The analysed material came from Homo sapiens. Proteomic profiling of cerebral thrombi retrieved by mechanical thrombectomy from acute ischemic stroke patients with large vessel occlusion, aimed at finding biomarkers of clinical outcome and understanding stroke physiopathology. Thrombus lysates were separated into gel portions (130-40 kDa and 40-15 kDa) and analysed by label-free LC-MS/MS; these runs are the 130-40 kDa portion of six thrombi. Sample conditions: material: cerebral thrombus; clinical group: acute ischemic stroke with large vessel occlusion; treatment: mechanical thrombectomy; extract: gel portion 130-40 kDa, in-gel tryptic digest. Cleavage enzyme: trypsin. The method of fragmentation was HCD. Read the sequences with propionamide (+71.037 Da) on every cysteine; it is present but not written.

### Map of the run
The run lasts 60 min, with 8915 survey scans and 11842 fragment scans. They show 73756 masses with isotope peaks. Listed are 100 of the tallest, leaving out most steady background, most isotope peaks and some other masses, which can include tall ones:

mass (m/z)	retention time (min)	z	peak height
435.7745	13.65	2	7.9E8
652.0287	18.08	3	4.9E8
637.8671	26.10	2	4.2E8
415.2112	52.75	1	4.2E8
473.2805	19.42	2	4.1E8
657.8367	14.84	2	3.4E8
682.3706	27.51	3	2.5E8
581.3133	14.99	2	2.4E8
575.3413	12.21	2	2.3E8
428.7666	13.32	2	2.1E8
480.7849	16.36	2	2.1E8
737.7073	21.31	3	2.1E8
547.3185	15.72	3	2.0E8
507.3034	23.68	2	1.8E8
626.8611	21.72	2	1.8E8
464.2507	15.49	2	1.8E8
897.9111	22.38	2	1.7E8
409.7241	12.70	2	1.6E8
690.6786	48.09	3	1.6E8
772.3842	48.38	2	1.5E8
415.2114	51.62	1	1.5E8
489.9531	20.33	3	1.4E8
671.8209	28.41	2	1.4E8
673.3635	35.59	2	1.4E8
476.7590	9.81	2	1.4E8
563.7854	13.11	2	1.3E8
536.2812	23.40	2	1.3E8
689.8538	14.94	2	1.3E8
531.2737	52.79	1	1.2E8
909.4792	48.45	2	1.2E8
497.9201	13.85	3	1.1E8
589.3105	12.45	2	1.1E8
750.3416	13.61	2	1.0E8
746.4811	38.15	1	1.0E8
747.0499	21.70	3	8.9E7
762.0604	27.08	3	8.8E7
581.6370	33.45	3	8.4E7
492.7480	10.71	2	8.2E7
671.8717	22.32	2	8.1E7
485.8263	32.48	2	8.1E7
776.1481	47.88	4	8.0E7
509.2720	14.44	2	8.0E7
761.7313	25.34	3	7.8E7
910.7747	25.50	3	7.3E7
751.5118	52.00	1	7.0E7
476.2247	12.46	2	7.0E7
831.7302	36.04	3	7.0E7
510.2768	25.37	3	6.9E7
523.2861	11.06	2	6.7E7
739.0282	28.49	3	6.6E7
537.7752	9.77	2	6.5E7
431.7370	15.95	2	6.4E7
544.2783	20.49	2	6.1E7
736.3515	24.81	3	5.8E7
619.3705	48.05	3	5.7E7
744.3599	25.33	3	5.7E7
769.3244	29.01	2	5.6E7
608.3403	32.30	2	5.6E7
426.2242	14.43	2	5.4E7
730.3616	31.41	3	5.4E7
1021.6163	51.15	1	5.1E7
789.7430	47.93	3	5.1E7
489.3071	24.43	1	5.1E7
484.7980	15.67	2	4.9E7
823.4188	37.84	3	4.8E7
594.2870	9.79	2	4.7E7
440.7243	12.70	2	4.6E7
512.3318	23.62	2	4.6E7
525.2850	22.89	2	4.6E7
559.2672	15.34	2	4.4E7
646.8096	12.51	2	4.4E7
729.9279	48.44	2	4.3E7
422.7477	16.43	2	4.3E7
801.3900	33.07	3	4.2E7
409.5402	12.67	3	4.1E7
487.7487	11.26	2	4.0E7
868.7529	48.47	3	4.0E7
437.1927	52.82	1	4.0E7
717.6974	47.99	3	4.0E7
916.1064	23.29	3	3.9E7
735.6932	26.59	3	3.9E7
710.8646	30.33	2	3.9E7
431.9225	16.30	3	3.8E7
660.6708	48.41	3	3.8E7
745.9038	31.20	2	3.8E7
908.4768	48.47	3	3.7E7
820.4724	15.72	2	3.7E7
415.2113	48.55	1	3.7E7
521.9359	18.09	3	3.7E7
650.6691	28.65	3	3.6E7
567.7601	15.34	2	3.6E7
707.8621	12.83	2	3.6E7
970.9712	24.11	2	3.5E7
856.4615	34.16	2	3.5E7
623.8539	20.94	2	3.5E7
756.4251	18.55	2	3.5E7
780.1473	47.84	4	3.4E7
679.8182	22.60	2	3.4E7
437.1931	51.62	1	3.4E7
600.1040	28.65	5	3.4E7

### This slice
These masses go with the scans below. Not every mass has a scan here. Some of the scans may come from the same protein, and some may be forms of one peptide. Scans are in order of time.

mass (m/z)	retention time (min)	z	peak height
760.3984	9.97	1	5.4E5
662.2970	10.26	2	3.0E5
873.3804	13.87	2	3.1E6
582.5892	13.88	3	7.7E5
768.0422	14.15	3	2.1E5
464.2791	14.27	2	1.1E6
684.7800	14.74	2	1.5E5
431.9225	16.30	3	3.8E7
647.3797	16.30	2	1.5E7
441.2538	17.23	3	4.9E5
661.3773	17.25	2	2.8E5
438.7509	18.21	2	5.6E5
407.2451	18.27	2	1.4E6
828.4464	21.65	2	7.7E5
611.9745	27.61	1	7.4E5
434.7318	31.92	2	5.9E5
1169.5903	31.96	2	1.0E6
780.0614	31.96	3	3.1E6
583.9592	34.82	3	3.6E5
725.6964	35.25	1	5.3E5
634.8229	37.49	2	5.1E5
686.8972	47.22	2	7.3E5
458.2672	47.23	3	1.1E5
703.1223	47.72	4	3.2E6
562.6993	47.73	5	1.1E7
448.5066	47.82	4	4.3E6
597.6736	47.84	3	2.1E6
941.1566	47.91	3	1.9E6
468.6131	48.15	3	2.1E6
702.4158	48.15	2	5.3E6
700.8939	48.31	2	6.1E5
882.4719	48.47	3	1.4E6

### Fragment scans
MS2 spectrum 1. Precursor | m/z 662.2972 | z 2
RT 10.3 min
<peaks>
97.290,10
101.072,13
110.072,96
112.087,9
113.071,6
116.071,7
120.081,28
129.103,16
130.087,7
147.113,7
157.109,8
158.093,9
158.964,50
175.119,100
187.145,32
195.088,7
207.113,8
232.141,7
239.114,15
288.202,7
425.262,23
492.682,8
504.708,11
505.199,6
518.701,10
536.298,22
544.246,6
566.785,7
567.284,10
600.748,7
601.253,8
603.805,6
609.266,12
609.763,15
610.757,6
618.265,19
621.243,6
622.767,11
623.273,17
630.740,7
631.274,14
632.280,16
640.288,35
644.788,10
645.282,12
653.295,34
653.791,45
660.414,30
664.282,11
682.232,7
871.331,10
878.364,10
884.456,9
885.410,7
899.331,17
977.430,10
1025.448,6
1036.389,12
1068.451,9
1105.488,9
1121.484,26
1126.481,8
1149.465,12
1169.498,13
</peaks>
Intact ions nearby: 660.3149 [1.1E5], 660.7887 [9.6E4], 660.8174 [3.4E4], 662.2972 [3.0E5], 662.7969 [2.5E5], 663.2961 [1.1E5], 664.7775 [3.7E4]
Fragment ions: y1+ +R 175.12 | y2+ +I 288.20 | y3+ +H 425.26 | b2+ +HT 239.11 | b7+ 899.33 | b8+ +H 1036.39 | b8++ 518.70 | b9+ +I 1149.47 | y1-H2O+ 157.11 | y1-NH3+ 158.09 | y8-NH3+ 1068.45 | y9-NH3+ 1169.50 | a7+ 871.33 | a9+ 1121.48 | parent-H2O++ 653.30 | Imm-H 110.07 | Imm-R-NH3 112.09 | parent-H2O++ isotope 653.79
Top hit: HTNYTMEHIR with a sodium ion in place of a proton (+21.982 Da) (unlocalised)
Confidence in the match: 40%
Protein: Alpha-actinin-1 (ACTN1, P12814) (or a close relative), if the peptide is right

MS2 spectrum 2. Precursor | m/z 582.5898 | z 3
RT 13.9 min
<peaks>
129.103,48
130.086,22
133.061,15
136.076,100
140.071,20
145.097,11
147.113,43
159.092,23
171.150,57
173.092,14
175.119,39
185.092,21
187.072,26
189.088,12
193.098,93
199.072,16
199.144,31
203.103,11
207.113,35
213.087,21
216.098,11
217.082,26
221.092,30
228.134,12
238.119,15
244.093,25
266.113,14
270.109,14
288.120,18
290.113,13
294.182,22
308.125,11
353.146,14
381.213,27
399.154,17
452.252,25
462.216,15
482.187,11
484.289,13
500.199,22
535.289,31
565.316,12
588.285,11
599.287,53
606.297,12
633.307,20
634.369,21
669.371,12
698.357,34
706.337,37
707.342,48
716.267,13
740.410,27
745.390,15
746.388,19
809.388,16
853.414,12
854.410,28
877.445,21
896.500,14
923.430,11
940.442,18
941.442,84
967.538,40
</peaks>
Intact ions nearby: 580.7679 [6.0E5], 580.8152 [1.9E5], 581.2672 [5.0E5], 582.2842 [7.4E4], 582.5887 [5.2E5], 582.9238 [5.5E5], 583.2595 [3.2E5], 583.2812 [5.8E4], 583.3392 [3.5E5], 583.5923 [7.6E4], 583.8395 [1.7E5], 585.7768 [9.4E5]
Fragment ions: y1+ +K 147.11 | y2+ +F 294.18 | y3+ +S 381.21 | y4+ +A 452.25 | y5+ +M(ox) 599.29 | y6+ +V 698.36 | y8+ +DQ 941.44 | y1-H2O+ 129.10 | y1-NH3+ 130.09 | y5-CH4SO+ 535.29 | y7-NH3+ 809.39 | y8-CH4SO+ 877.45 | y8-H2O+ 923.43 | y8-H2O++ 462.22 | b2-H2O+ 213.09 | b4-H2O+ 399.15 | b5-H2O+ 500.20 | a2+ 203.10 | int. TAD-H2O 270.11 | int. TAD 288.12
Top hit: ETADTDTADQVM(ox)ASFK
Confidence in the match: 90%
Protein: Alpha-actinin-1 (ACTN1, P12814)

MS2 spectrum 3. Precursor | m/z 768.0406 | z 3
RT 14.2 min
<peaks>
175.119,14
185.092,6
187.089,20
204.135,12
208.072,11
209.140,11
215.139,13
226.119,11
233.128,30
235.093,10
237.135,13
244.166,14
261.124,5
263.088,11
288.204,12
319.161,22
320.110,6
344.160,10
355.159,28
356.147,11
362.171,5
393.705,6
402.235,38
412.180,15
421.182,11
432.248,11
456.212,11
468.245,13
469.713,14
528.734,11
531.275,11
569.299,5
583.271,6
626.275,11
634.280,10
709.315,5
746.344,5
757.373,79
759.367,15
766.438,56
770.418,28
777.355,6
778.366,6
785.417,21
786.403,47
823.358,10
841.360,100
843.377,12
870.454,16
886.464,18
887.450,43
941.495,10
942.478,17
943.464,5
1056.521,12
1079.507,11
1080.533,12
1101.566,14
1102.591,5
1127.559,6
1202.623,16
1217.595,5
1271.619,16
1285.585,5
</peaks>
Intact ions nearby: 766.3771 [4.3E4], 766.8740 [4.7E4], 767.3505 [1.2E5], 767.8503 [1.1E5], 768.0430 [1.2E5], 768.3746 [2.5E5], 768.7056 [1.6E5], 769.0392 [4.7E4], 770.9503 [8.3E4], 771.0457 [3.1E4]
Fragment ions: y2+ +GK 204.14 | y7+ 785.42 | y8+ +T 886.46 | b2+ +HV 237.14 | b6+ 626.28 | b8+ +TN 841.36 | b8++ 421.18 | b9++ +P 469.71 | b14++ 759.37 | b7-H2O+ 709.32 | b7-H2O++ 355.16 | b8-H2O+ 823.36 | b8-H2O++ 412.18 | a2+ 209.14 | int. AGTN 344.16 | int. PYT 362.17 | int. TPQE 456.21 | int. PQEI 468.25
Top hit: HVNM(ox)AGTNPYTTITPQEINGK
Confidence in the match: 85%
Protein: Alpha-actinin-1 (ACTN1, P12814)

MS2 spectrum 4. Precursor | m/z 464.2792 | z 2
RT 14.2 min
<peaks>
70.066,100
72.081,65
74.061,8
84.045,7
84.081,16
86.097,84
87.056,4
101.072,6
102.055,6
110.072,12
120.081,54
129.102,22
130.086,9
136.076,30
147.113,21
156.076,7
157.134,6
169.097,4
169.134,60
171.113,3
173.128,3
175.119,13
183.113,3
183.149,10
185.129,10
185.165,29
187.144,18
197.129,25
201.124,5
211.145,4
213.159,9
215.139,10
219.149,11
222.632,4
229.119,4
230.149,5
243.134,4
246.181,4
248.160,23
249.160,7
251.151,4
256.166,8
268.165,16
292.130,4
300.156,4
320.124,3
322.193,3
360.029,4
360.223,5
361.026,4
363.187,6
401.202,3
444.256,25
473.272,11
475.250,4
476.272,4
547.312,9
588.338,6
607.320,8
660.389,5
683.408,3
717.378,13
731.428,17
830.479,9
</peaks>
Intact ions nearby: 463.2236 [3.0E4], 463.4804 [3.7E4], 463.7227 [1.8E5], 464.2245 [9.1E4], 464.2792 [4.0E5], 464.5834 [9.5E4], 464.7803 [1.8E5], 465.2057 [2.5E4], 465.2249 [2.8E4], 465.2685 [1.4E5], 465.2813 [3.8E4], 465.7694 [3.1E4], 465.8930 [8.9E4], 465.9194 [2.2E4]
Fragment ions: y1+ +K 147.11 | y2+ +T 248.16 | y3+ +D 363.19 | y4+ +L 476.27 | y5+ +A 547.31 | y6+ +I 660.39 | y7+ +A 731.43 | b2+ +PV 197.13 | b3+ +A 268.17 | y1-H2O+ 129.10 | y1-NH3+ 130.09 | y2-H2O+ 230.15 | a2+ 169.13 | int. AI-CO 157.13 | int. VA 171.11 | int. AI 185.13 | int. LD-CO 201.12 | int. LD 229.12 | int. AIA 256.17 | int. ALD 300.16 | int. ALDT 401.20 | Imm-P 70.07 | Imm-V 72.08 | Imm-T 74.06 | Imm-K-NH3 84.08 | Imm-L/I 86.10
Top hit: PVAIALDTK
Confidence in the match: 99%
Protein: Pyruvate kinase PKLR (PKLR, P30613)

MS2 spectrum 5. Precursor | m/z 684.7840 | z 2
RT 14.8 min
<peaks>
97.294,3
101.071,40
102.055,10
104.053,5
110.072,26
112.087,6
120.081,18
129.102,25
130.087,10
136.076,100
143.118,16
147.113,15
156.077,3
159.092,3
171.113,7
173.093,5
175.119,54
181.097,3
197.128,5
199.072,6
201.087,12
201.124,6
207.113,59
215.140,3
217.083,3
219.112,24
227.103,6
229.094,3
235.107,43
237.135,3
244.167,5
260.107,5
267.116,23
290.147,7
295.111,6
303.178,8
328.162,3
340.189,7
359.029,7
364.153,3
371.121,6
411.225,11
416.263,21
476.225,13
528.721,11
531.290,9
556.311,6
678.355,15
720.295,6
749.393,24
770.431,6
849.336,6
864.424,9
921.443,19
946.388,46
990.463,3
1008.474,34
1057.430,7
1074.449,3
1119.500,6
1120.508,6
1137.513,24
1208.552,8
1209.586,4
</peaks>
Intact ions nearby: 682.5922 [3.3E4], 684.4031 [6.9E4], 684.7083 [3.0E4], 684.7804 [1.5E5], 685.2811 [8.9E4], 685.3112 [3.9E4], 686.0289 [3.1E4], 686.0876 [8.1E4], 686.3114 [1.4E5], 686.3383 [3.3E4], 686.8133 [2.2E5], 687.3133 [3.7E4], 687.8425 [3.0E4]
Fragment ions: y1+ +R 175.12 | y2+ +D 290.15 | y3+ +W 476.23 | y5+ +ED 720.30 | y6+ +E 849.34 | y7+ +P 946.39 | y8+ +Q 1074.45 | b2+ +YM 295.11 | y8-NH3+ 1057.43 | y8-H2O++ 528.72 | a2+ 267.12 | Imm-Q 101.07 | Imm-E 102.06 | Imm-M 104.05 | Imm-R-NH3 112.09 | Imm-Y 136.08 | Imm-W 159.09
Top hit: YMQPEEDWDR
Confidence in the match: 90%
Protein: Alpha-actinin-1 (ACTN1, P12814)

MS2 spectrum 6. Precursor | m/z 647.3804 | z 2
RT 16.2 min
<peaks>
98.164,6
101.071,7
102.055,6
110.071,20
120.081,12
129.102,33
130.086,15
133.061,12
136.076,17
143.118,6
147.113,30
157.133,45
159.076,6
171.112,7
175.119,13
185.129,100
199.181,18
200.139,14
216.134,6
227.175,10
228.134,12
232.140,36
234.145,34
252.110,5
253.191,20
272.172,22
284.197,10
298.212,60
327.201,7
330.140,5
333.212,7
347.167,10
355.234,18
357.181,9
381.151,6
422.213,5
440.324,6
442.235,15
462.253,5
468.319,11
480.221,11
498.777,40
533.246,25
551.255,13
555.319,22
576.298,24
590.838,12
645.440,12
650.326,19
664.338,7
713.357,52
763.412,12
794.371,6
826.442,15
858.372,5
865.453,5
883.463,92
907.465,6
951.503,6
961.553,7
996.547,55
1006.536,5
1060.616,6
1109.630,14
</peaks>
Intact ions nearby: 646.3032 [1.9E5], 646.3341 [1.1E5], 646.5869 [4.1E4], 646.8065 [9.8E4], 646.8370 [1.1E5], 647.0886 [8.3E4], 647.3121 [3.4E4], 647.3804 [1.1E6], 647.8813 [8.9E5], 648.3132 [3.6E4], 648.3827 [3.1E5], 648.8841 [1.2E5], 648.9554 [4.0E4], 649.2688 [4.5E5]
Fragment ions: y1+ +K 147.11 | y2+ +S 234.15 | y3+ +V 333.21 | y4+ +E 462.25 | y5+ +N 576.30 | y6+ +H 713.36 | y6++ 357.18 | y7+ +I 826.44 | y8+ +G 883.46 | y8++ 442.24 | y9+ +L 996.55 | y9++ 498.78 | y10+ +I 1109.63 | y10++ 555.32 | y11++ +A 590.84 | b2+ +LA 185.13 | b3+ +I 298.21 | b5+ +LG 468.32 | b9+ 961.55 | b10+ +V 1060.62 | y1-H2O+ 129.10 | y1-NH3+ 130.09 | y2-H2O+ 216.13 | y8-H2O+ 865.45 | a2+ 157.13 | a5+ 440.32 | int. LG-CO 143.12 | int. LG 171.11 | int. IL-CO 199.18 | int. IL 227.18 | int. HN 252.11 | int. ILG 284.20 | int. AILG 355.23 | int. HNE 381.15 | int. GIHN 422.21 | int. HNEV 480.22 | Imm-E 102.06 | Imm-H 110.07
Top hit: LAILGIHNEVSK
Confidence in the match: 99%
Protein: Alpha-actinin-1 (ACTN1, P12814)

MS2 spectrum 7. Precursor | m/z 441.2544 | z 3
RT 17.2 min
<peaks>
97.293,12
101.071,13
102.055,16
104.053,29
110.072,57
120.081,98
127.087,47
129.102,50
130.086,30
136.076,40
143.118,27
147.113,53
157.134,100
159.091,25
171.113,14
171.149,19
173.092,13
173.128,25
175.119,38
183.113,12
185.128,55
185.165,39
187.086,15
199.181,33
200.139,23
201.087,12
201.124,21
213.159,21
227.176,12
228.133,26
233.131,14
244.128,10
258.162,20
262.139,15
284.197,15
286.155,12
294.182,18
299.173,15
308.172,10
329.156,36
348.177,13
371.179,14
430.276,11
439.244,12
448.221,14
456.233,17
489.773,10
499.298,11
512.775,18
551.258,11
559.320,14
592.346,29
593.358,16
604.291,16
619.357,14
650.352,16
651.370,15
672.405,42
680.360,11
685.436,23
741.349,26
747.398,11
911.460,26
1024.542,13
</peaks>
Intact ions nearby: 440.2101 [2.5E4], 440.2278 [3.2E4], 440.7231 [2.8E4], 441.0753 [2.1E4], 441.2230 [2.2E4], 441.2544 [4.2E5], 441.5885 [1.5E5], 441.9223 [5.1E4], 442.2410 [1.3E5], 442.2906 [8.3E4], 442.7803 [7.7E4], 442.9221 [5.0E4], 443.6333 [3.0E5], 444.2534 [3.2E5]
Relative to scan 6, the neutral mass is about 28.00 Da heavier. Recurring here: that scan's b2+ and y1+. Moved by the same mass, divided by the ion's charge: that scan's y2+ to 262.14, y5+ to 604.29, y6+ to 741.35, y6++ to 371.18, y8+ to 911.46.
Fragment ions: y1+ +K 147.11 | y2+ +S(fo) 262.14 | y5+ +NEV 604.29 | y6+ +H 741.35 | y6++ 371.18 | y8+ +GI 911.46 | y8++ 456.23 | y9+ +L 1024.54 | y9++ 512.78 | b2+ +LA 185.13 | y1-H2O+ 129.10 | y1-NH3+ 130.09 | y2-H2O+ 244.13 | a2+ 157.13 | int. ILG 284.20 | int. GIH 308.17 | Imm-E 102.06 | Imm-H 110.07
Top hit: LAILGIHNEVS(fo)K
Confidence in the match: 90%
Protein: Alpha-actinin-1 (ACTN1, P12814)

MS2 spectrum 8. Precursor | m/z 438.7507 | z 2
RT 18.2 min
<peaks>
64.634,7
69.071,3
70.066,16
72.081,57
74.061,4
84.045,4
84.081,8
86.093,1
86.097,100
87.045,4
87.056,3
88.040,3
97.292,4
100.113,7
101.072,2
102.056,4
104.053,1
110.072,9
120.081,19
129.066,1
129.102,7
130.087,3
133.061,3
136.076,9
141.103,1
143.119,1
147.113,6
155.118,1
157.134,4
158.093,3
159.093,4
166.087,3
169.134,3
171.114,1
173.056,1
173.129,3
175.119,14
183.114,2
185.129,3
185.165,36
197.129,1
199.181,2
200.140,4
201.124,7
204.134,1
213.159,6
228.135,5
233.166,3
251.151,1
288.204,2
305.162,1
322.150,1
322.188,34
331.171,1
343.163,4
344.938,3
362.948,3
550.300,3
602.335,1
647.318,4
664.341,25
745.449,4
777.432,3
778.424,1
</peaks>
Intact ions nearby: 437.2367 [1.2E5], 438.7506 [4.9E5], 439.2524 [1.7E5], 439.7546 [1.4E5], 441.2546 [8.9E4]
Fragment ions: y1+ +R 175.12 | y2+ +F 322.19 | y4+ +ID 550.30 | y5+ +N 664.34 | y6+ +I 777.43 | b2+ +VI 213.16 | y1-NH3+ 158.09 | y2-NH3+ 305.16 | y5-NH3+ 647.32 | a2+ 185.17 | int. IN-CO 200.14 | int. IN 228.14 | int. NID 343.16 | Imm-V 72.08 | Imm-L/I 86.10 | Imm-N 87.06 | Imm-D 88.04 | Imm-F 120.08
Top hit: VINIDFR
Confidence in the match: 95%
Protein: Prolyl endopeptidase (PREP, P48147)

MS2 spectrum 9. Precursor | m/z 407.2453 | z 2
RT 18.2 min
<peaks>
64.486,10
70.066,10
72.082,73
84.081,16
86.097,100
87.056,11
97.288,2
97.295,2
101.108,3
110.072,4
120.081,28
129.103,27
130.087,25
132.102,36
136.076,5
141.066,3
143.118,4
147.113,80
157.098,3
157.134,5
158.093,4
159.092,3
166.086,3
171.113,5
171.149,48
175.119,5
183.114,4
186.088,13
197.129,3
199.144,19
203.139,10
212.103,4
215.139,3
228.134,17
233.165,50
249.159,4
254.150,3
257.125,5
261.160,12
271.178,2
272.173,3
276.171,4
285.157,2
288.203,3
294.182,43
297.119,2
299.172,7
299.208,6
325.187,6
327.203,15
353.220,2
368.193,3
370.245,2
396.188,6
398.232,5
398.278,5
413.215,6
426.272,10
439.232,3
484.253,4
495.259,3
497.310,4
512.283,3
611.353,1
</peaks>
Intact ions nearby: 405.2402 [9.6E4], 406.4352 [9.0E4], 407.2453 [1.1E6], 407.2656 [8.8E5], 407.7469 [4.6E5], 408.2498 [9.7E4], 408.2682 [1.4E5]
Fragment ions: y1+ +L 132.10 | y2+ +A 203.14 | b2+ +VV 199.14 | b4+ +AG 327.20 | b5+ +V 426.27 | b6+ +A 497.31 | b7+ +N 611.35 | y3-H2O+ 299.17 | a2+ 171.15 | a4+ 299.21 | a5+ 398.28 | int. VAG 228.13 | int. ANA 257.13 | int. VAN 285.16 | Imm-V 72.08 | Imm-L/I 86.10 | Imm-N 87.06
Top hit: VVAGVANAL
Confidence in the match: 80%
Protein: Hemoglobin subunit beta (HBB, P68871) (or a close relative), if the peptide is right

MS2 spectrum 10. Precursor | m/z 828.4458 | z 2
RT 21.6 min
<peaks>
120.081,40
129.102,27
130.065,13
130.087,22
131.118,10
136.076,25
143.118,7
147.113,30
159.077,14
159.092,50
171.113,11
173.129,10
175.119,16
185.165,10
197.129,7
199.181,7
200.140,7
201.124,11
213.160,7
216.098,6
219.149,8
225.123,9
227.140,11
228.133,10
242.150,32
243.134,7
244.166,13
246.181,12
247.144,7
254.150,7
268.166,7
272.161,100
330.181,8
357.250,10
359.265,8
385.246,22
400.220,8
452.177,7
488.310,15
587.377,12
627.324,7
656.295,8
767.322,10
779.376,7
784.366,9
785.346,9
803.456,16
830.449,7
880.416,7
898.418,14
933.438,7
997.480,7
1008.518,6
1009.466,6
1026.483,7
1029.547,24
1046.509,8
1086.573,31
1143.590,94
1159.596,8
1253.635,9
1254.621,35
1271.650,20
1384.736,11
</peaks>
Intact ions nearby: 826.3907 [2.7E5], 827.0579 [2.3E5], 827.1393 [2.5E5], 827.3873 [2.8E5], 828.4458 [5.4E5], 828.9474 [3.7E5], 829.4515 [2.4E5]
Fragment ions: y1+ +K 147.11 | y2+ +V 246.18 | y3+ +L 359.27 | y4+ +E 488.31 | y5+ +V 587.38 | y7+ +SE 803.46 | y9+ +PE 1029.55 | y10+ +G 1086.57 | y11+ +G 1143.59 | y12+ +Q 1271.65 | y13+ +L 1384.74 | b2+ +TG 159.08 | b3+ +I 272.16 | b4+ +L 385.25 | y1-H2O+ 129.10 | y1-NH3+ 130.09 | y12-H2O+ 1253.64 | y12-NH3+ 1254.62 | y12-H2O++ 627.32 | b3-H2O+ 254.15 | a3+ 244.17 | a4+ 357.25 | int. GI-CO 143.12 | int. GI 171.11 | int. LV-CO 185.17 | int. LV 213.16 | int. EL-H2O 225.12 | int. LQ 242.15 | int. EL 243.13
Top hit: TGILQGGPESEVELVK
Confidence in the match: 99%
Protein: Pyruvate kinase PKLR (PKLR, P30613)

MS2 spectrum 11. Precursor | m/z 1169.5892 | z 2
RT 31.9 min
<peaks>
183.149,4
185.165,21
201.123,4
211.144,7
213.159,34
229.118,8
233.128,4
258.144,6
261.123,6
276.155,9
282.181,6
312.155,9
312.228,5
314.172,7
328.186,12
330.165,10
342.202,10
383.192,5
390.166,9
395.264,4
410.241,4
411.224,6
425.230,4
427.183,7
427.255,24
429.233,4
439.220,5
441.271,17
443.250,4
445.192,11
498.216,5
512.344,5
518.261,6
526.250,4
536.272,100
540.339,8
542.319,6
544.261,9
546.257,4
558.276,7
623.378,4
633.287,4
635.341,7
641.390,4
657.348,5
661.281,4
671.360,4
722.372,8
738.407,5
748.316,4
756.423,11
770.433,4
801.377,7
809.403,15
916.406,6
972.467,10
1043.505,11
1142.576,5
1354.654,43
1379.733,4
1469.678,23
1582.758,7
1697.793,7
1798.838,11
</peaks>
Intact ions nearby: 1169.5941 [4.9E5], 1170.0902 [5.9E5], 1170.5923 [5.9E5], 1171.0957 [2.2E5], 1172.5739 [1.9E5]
Fragment ions: y2+ +EK 276.16 | y3+ +Y 439.22 | y4+ +P 536.27 | y5+ +V 635.34 | y6+ +S 722.37 | y7+ +S 809.40 | y8+ +Y 972.47 | y9+ +A 1043.51 | y10+ +V 1142.58 | y12+ +PD 1354.65 | y13+ +D 1469.68 | y14+ +I 1582.76 | y15+ +D 1697.79 | y16+ +T 1798.84 | b2+ +LV 213.16 | b3+ +V 312.23 | b4+ +D 427.26 | b5+ +L 540.34 | b6+ +T 641.39 | y2-H2O+ 258.14 | y4-H2O+ 518.26 | b6-H2O+ 623.38 | b7-H2O+ 738.41 | a2+ 185.17 | a5+ 512.34 | int. DL-CO 201.12 | int. DL 229.12 | int. PY-CO 233.13 | int. PY 261.12 | int. PDV 312.16 | int. VVD 314.17 | int. VDL 328.19 | int. DLT 330.17 | int. PDVA 383.19 | int. PYE 390.17 | int. DPDV 427.18 | int. VDLT 429.23 | int. LTDI 443.25 | int. DLTD 445.19 | int. PDVAY 546.26 | int. PDVAYS 633.29
Top hit: LVVDLTDIDPDVAYSSVPYEK
Confidence in the match: 99%
Protein: Leukotriene A-4 hydrolase (LTA4H, P09960)

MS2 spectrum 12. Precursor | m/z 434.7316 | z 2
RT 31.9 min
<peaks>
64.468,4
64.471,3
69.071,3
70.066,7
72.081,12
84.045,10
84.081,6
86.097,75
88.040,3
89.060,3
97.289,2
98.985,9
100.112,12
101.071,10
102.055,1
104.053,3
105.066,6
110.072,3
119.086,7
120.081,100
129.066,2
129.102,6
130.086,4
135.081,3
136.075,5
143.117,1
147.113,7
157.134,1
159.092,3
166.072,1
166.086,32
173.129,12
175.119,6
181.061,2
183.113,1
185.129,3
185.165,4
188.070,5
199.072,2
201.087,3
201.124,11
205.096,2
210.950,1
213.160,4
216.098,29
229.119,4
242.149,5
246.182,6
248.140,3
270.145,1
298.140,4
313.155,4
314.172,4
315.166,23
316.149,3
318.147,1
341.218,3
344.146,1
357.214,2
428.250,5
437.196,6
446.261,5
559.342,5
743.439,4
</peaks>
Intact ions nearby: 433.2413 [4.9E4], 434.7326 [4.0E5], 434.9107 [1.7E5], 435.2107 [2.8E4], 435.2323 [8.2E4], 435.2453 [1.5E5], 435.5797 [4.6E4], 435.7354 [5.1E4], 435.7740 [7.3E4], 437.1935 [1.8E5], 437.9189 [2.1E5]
Fragment ions: y1+ +F 166.09 | y2+ +F 313.16 | b2+ +SQ 216.10 | b3+ +V 315.17 | b4+ +L 428.25 | b2-NH3+ 199.07 | b3-NH3+ 298.14 | int. VL-CO 185.17 | int. VL 213.16 | int. LQ 242.15 | int. QVL 341.22 | Imm-V 72.08 | Imm-Q-NH3 84.05 | Imm-L/I 86.10 | Imm-Q 101.07 | Imm-F 120.08
Top hit: SQVLQFF
Confidence in the match: 90%
Protein: Platelet glycoprotein 4 (CD36, P16671)

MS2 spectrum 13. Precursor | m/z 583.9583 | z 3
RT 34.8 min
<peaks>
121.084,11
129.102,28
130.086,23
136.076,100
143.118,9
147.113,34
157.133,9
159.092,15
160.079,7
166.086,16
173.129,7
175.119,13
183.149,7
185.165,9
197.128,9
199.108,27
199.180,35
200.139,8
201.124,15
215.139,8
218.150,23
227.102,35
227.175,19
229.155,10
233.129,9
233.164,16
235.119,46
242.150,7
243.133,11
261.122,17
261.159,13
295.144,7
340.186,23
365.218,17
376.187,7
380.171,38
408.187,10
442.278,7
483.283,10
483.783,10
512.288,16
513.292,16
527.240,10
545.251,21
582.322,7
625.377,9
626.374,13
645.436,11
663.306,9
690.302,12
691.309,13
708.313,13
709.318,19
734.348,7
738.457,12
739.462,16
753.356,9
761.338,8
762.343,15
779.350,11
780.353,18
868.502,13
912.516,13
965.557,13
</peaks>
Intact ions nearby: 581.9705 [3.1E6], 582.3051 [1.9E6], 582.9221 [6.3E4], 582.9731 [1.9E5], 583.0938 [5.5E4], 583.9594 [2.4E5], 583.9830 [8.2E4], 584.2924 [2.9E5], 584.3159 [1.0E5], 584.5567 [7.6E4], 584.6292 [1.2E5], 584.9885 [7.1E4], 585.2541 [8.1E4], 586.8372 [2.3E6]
Fragment ions: y1+ +K 147.11 | y2+ +A 218.15 | y12++ 762.34 | b2+ +LL 227.18 | y1-H2O+ 129.10 | y1-NH3+ 130.09 | y2-H2O+ 200.14 | y2-NH3+ 201.12 | y12-H2O++ 753.36 | a2+ 199.18 | Imm-Y 136.08
Top hit: LLETIDQLYLEYAK and a calcium ion in place of two protons (+37.947 Da), position not fixed by the fragments
Confidence in the match: 30%
Protein: Alpha-actinin-1 (ACTN1, P12814), if the peptide is right

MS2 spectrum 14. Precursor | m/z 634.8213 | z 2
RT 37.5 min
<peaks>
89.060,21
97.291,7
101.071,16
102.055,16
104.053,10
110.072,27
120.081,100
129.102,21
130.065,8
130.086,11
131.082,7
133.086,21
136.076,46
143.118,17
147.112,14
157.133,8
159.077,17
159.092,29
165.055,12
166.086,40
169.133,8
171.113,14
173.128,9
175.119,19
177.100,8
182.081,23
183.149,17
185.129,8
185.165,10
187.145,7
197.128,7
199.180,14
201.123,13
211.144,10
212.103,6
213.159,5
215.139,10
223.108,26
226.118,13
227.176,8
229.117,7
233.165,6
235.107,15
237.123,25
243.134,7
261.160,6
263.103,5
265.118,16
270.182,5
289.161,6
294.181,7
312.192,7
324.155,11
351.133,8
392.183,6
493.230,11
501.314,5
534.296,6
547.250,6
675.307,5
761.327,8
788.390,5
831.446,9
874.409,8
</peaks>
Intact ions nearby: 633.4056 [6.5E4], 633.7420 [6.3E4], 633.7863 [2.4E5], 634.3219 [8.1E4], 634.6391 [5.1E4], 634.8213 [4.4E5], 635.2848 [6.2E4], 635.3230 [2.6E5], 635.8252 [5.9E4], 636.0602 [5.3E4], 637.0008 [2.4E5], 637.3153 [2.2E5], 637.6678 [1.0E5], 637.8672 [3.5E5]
Fragment ions: y1+ +F 166.09 | y2+ +G 223.11 | y3+ +T 324.16 | y5+ +PI 534.30 | b2+ +TY 265.12 | b4+ +LD 493.23 | a2+ 237.12 | int. PIT-H2O 294.18 | int. PIT 312.19 | int. YLD 392.18 | Imm-E 102.06 | Imm-F 120.08 | Imm-Y 136.08
Top hit: TYLDIEPITGF
Confidence in the match: 99%
Protein: Platelet glycoprotein 4 (CD36, P16671)

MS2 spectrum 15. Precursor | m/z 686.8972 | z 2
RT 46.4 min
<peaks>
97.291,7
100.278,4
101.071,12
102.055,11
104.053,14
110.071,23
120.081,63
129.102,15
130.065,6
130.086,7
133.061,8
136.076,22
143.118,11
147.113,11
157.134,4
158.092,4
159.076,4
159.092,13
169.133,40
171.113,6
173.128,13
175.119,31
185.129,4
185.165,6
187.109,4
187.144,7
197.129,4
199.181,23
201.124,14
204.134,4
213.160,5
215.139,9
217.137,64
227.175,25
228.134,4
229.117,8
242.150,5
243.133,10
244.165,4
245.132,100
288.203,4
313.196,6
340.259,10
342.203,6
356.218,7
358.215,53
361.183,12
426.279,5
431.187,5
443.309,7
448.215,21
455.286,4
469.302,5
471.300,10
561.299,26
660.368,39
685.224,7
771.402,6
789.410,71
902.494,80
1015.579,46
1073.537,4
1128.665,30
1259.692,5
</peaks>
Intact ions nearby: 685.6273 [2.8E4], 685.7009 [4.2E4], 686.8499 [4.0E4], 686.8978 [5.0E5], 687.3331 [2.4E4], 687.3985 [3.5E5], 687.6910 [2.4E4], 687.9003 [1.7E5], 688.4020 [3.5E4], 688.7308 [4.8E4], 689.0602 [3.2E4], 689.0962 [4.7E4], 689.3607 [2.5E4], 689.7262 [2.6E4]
Fragment ions: y1+ +R 175.12 | y3+ +GE 361.18 | y4+ +S 448.22 | y5+ +I 561.30 | y6+ +V 660.37 | y7+ +E 789.41 | y8+ +L 902.49 | y9+ +L 1015.58 | y10+ +L 1128.67 | y11+ +M 1259.69 | b2+ +LM 245.13 | b3+ +L 358.22 | b4+ +L 471.30 | y1-NH3+ 158.09 | y4-NH3+ 431.19 | y7-H2O+ 771.40 | a2+ 217.14 | int. IS-CO 173.13 | int. VI-CO 185.17 | int. LL-CO 199.18 | int. IS 201.12 | int. VI 213.16 | int. LE-CO 215.14 | int. LL 227.18 | int. EV 229.12 | int. LE 243.13 | int. LLL 340.26 | int. LEV 342.20 | int. LLE 356.22 | int. LLEV 455.29 | int. LLLE 469.30 | Imm-E 102.06 | Imm-M 104.05
Top hit: LMLLLEVISGER
Confidence in the match: 99%
Protein: Alpha-actinin-1 (ACTN1, P12814) (or a close relative)

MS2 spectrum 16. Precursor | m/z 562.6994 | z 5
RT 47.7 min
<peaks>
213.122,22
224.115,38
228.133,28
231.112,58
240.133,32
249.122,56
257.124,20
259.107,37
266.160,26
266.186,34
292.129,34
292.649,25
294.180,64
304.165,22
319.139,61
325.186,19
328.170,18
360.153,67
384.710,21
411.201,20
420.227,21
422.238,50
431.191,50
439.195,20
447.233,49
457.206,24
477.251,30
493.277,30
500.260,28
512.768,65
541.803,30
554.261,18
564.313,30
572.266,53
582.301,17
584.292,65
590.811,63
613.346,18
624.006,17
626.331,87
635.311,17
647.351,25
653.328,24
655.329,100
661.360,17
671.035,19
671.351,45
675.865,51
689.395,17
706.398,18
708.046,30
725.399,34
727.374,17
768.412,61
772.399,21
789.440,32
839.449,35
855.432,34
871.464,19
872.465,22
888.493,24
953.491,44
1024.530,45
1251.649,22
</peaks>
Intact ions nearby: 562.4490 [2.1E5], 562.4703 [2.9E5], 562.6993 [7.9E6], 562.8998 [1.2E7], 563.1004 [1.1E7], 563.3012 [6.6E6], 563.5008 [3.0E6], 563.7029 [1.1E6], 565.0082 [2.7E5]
Fragment ions: y2+ +YH 319.14 | y3+ +K 447.23 | y4+ +H 584.29 | y4++ 292.65 | y5+ +A 655.33 | y5++ 328.17 | y6+ +L 768.41 | y6++ 384.71 | y7+ +A 839.45 | y7++ 420.23 | y8+ +N 953.49 | y8++ 477.25 | y9+ +A 1024.53 | y9++ 512.77 | y11++ +GV 590.81 | y12+ +A 1251.65 | y12++ 626.33 | y13++ +V 675.87 | y14++ +V 725.40 | y15++ +K 789.44 | y18+++ +AYQ 647.35 | y19+++ +A 671.04 | b5+ 572.27 | y11-NH3++ 582.30 | b2-H2O+ 259.11 | b3-H2O+ 360.15 | b4-H2O+ 457.21 | b5-H2O+ 554.26 | b6-H2O+ 653.33 | a2+ 249.12 | int. VQ 228.13 | int. ANA 257.12 | int. HK 266.16 | int. YQ 292.13 | int. PPV 294.18 | int. PVQ 325.19 | int. PPVQ 422.24 | int. PPVQA 493.28 | int. AHKY 500.26 | int. PPVQAA 564.31
Top hit: EFTPPVQAAYQKVVAGVANALAHKYH
Confidence in the match: 99%
Protein: Hemoglobin subunit beta (HBB, P68871) (or a close relative)

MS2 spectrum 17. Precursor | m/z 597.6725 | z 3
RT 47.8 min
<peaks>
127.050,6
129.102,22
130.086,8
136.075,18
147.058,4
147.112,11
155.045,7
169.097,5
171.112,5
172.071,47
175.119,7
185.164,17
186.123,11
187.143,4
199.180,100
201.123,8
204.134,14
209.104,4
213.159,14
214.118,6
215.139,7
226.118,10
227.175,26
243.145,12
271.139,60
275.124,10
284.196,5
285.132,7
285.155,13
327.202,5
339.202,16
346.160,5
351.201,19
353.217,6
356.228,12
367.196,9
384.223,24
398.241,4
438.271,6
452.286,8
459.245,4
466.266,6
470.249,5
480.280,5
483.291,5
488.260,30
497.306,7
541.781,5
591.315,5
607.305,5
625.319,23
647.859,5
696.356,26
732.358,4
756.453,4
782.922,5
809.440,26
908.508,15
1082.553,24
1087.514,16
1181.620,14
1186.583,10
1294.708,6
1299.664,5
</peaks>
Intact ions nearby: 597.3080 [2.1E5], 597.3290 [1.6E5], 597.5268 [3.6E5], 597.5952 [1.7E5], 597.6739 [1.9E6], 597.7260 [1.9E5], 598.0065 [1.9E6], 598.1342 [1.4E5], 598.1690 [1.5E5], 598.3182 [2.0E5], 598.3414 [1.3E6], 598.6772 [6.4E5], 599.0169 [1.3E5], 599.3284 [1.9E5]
Fragment ions: y1+ +K 147.11 | y2+ +G 204.13 | y3+ +F 351.20 | y4+ +H 488.26 | y5+ +H 625.32 | y6+ +A 696.36 | y7+ +L 809.44 | y8+ +V 908.51 | y9+ +C 1082.55 | y9++ 541.78 | y10+ +V 1181.62 | y10++ 591.32 | y11+ +L 1294.71 | y11++ 647.86 | y14++ +GNV 782.92 | b2+ +LL 227.18 | b3+ +G 284.20 | b4+ +N 398.24 | b5+ +V 497.31 | y1-H2O+ 129.10 | y1-NH3+ 130.09 | y2-H2O+ 186.12 | y4-H2O+ 470.25 | b5-NH3+ 480.28 | a2+ 199.18 | int. LG 171.11 | int. GN 172.07 | int. VL-CO 185.16 | int. AH 209.10 | int. VL 213.16 | int. NV 214.12 | int. GNV 271.14 | int. HH 275.12 | int. HF 285.13 | int. LGN 285.16 | int. NVL 327.20 | int. AHH 346.16 | int. LGNV 384.22 | int. LAHH 459.25
Top hit: LLGNVLVCVLAHHFGK
Confidence in the match: 99%
Protein: Hemoglobin subunit beta (HBB, P68871) (or a close relative)

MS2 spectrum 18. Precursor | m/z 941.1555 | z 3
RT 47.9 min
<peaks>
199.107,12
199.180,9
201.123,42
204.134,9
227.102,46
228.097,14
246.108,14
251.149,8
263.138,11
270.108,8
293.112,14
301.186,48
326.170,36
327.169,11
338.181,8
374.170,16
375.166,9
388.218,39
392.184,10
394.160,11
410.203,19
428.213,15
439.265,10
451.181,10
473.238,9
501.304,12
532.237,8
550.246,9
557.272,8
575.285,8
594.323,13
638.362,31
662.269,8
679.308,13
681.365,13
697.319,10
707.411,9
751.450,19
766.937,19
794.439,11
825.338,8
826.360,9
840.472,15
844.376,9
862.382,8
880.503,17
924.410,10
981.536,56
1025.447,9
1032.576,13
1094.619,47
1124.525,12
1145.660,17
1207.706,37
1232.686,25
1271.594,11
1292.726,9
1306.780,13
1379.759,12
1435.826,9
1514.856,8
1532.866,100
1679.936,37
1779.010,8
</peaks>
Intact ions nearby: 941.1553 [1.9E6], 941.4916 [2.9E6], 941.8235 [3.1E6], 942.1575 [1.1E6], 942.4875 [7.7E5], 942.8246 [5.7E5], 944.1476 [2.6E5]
Fragment ions: y2+ +GK 204.13 | y3+ +P 301.19 | y4+ +S 388.22 | y5+ +L 501.30 | y6+ +H 638.36 | y7+ +I 751.45 | y9+ +TE 981.54 | y10+ +L 1094.62 | y11+ +L 1207.71 | y12+ +V 1306.78 | y13+ +E 1435.83 | y14+ +P 1532.87 | y14++ 766.94 | y15+ +F 1679.94 | y15++ 840.47 | y16+ +V 1779.01 | b2+ +SL 201.12 | y14-H2O+ 1514.86 | b4-H2O+ 327.17 | b5-H2O+ 428.21 | b6-H2O+ 575.29 | b10-H2O+ 1025.45 | b11-H2O+ 1124.53 | b12-H2O+ 1271.59 | int. PE-CO 199.11 | int. PE 227.10 | int. SGT-H2O 228.10 | int. SGT 246.11 | int. IH 251.15 | int. YV 263.14 | int. EY 293.11 | int. PEV 326.17 | int. HLS 338.18 | int. FPE 374.17 | int. EYV 392.18 | int. TEY 394.16 | int. GTEY 451.18 | int. VFPE 473.24
Top hit: SLSGTFGTEYVFPEVLLTEIHLSPGK
Confidence in the match: 90%
Protein: Pantetheine hydrolase VNN2 (VNN2, O95498)

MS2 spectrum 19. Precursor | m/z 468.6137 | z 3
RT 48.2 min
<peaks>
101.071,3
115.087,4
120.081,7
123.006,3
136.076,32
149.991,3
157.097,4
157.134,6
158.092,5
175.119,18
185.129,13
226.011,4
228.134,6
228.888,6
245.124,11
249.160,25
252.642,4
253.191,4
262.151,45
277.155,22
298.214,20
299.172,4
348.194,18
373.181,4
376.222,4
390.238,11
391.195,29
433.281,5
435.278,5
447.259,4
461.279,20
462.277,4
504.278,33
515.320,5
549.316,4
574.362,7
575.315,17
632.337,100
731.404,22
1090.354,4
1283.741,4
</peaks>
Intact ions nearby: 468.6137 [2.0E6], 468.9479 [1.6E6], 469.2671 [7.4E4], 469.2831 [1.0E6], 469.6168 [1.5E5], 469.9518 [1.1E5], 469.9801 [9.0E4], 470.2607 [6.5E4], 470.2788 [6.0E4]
Fragment ions: y1+ +R 175.12 | y2+ +S 262.15 | y3+ +E 391.20 | y4+ +L 504.28 | y4++ 252.64 | y5+ +A 575.32 | y6+ +G 632.34 | y7+ +V 731.40 | b2+ +YL 277.16 | b3+ +I 390.24 | b4+ +A 461.28 | b5+ +L 574.36 | y1-NH3+ 158.09 | y2-NH3+ 245.12 | y3-H2O+ 373.18 | a2+ 249.16 | a4+ 433.28 | int. VG 157.10 | int. IA-CO 157.13 | int. IA 185.13 | int. VGA 228.13 | int. LIA 298.21 | Imm-Y 136.08
Top hit: YLIALVVGALESR
Confidence in the match: 99%
Protein: Leukotriene A-4 hydrolase (LTA4H, P09960)

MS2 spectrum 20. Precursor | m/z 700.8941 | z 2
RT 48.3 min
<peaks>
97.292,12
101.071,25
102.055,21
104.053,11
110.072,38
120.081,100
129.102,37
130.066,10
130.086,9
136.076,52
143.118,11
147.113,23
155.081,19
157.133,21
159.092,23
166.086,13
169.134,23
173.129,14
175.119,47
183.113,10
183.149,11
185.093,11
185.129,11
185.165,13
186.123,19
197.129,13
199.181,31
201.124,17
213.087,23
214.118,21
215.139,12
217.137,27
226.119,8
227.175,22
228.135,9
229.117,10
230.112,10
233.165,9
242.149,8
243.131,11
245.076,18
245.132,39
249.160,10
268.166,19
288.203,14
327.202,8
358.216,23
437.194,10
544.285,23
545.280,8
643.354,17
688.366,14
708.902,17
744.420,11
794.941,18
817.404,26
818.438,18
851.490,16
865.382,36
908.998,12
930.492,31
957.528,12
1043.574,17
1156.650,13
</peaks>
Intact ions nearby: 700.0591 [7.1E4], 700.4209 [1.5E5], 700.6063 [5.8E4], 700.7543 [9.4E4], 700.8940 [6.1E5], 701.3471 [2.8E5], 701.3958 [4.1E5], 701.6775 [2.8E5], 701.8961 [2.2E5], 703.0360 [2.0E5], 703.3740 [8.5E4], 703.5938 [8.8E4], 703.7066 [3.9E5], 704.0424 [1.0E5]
Against scan 15, the neutral mass is about 27.99 Da heavier. Recurring here: scan 15's b2+, b3+ and y1+. Moved by the same mass: that scan's y6+ to 688.37, y7+ to 817.40, y8+ to 930.49, y9+ to 1043.57, y10+ to 1156.65.
Fragment ions: y1+ +R 175.12 | y6+ 688.37 | y7+ +E 817.40 | y8+ +L 930.49 | y9+ +L 1043.57 | y10+ +L 1156.65 | b2+ +LM 245.13 | b3+ +L 358.22 | a2+ 217.14 | Imm-E 102.06 | Imm-M 104.05
Top hit: LMLLLEVIS(fo)GER
Confidence in the match: 80%
Protein: Alpha-actinin-1 (ACTN1, P12814) (or a close relative), if the peptide is right

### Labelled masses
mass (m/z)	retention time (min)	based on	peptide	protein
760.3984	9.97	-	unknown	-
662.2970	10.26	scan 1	HTNYTMEHIR and a sodium ion in place of a proton (+21.982 Da), position not fixed by the fragments (only a guess)	ACTN1 (or a close relative), if the peptide is right
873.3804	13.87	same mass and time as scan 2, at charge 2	ETADTDTADQVM(ox)ASFK	ACTN1
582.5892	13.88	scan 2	ETADTDTADQVM(ox)ASFK	ACTN1
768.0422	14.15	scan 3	HVNM(ox)AGTNPYTTITPQEINGK	ACTN1
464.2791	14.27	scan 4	PVAIALDTK	PKLR
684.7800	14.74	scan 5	YMQPEEDWDR	ACTN1
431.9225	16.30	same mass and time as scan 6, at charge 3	LAILGIHNEVSK	ACTN1
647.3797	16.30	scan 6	LAILGIHNEVSK	ACTN1
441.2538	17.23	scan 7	LAILGIHNEVS(fo)K	ACTN1
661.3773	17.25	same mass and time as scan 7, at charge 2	LAILGIHNEVS(fo)K	ACTN1
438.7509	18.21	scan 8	VINIDFR	PREP
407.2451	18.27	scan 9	VVAGVANAL (uncertain)	HBB (or a close relative), if the peptide is right
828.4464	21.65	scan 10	TGILQGGPESEVELVK	PKLR
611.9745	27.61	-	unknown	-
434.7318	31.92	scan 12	SQVLQFF	CD36
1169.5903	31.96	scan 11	LVVDLTDIDPDVAYSSVPYEK	LTA4H
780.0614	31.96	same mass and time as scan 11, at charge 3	LVVDLTDIDPDVAYSSVPYEK	LTA4H
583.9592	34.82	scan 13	LLETIDQLYLEYAK plus a calcium ion in place of two protons (+37.947 Da), site not determined (only a guess)	ACTN1, if the peptide is right
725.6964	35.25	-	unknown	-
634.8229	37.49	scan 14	TYLDIEPITGF	CD36
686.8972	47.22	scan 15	LMLLLEVISGER	ACTN1 (or a close relative)
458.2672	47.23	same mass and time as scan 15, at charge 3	LMLLLEVISGER	ACTN1 (or a close relative)
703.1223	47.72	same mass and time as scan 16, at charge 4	EFTPPVQAAYQKVVAGVANALAHKYH	HBB (or a close relative)
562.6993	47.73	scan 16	EFTPPVQAAYQKVVAGVANALAHKYH	HBB (or a close relative)
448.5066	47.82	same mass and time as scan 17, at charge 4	LLGNVLVCVLAHHFGK	HBB (or a close relative)
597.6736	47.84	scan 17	LLGNVLVCVLAHHFGK	HBB (or a close relative)
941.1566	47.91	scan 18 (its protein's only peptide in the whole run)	SLSGTFGTEYVFPEVLLTEIHLSPGK	VNN2 (rests on one peptide)
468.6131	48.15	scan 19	YLIALVVGALESR	LTA4H
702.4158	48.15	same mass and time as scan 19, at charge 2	YLIALVVGALESR	LTA4H
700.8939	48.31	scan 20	LMLLLEVIS(fo)GER (uncertain)	ACTN1 (or a close relative), if the peptide is right
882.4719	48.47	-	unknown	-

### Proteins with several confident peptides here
- Scans 2, 3, 5, 6, 7 and 15: 5 peptides of Alpha-actinin-1 (ACTN1, P12814). These scans cover residues 12-21, 65-76, 566-577, 583-603 and 819-834 of its 892 residues. 1 of the peptides could also come from a close relative. Scans 1, 13 and 20 may belong here too.
- Scans 4 and 10: 2 peptides of Pyruvate kinase PKLR (PKLR, P30613). These scans cover residues 150-158 and 164-179 of its 574 residues.
- Scans 11 and 19: 2 peptides of Leukotriene A-4 hydrolase (LTA4H, P09960). These scans cover residues 201-213 and 366-386 of its 611 residues.
- Scans 12 and 14: 2 peptides of Platelet glycoprotein 4 (CD36, P16671). These scans cover residues 261-267 and 369-379 of its 472 residues.
- Scans 16 and 17: 2 peptides of Hemoglobin subunit beta (HBB, P68871). These scans cover residues 106-147 of its 147 residues. Scan 9 may belong here too.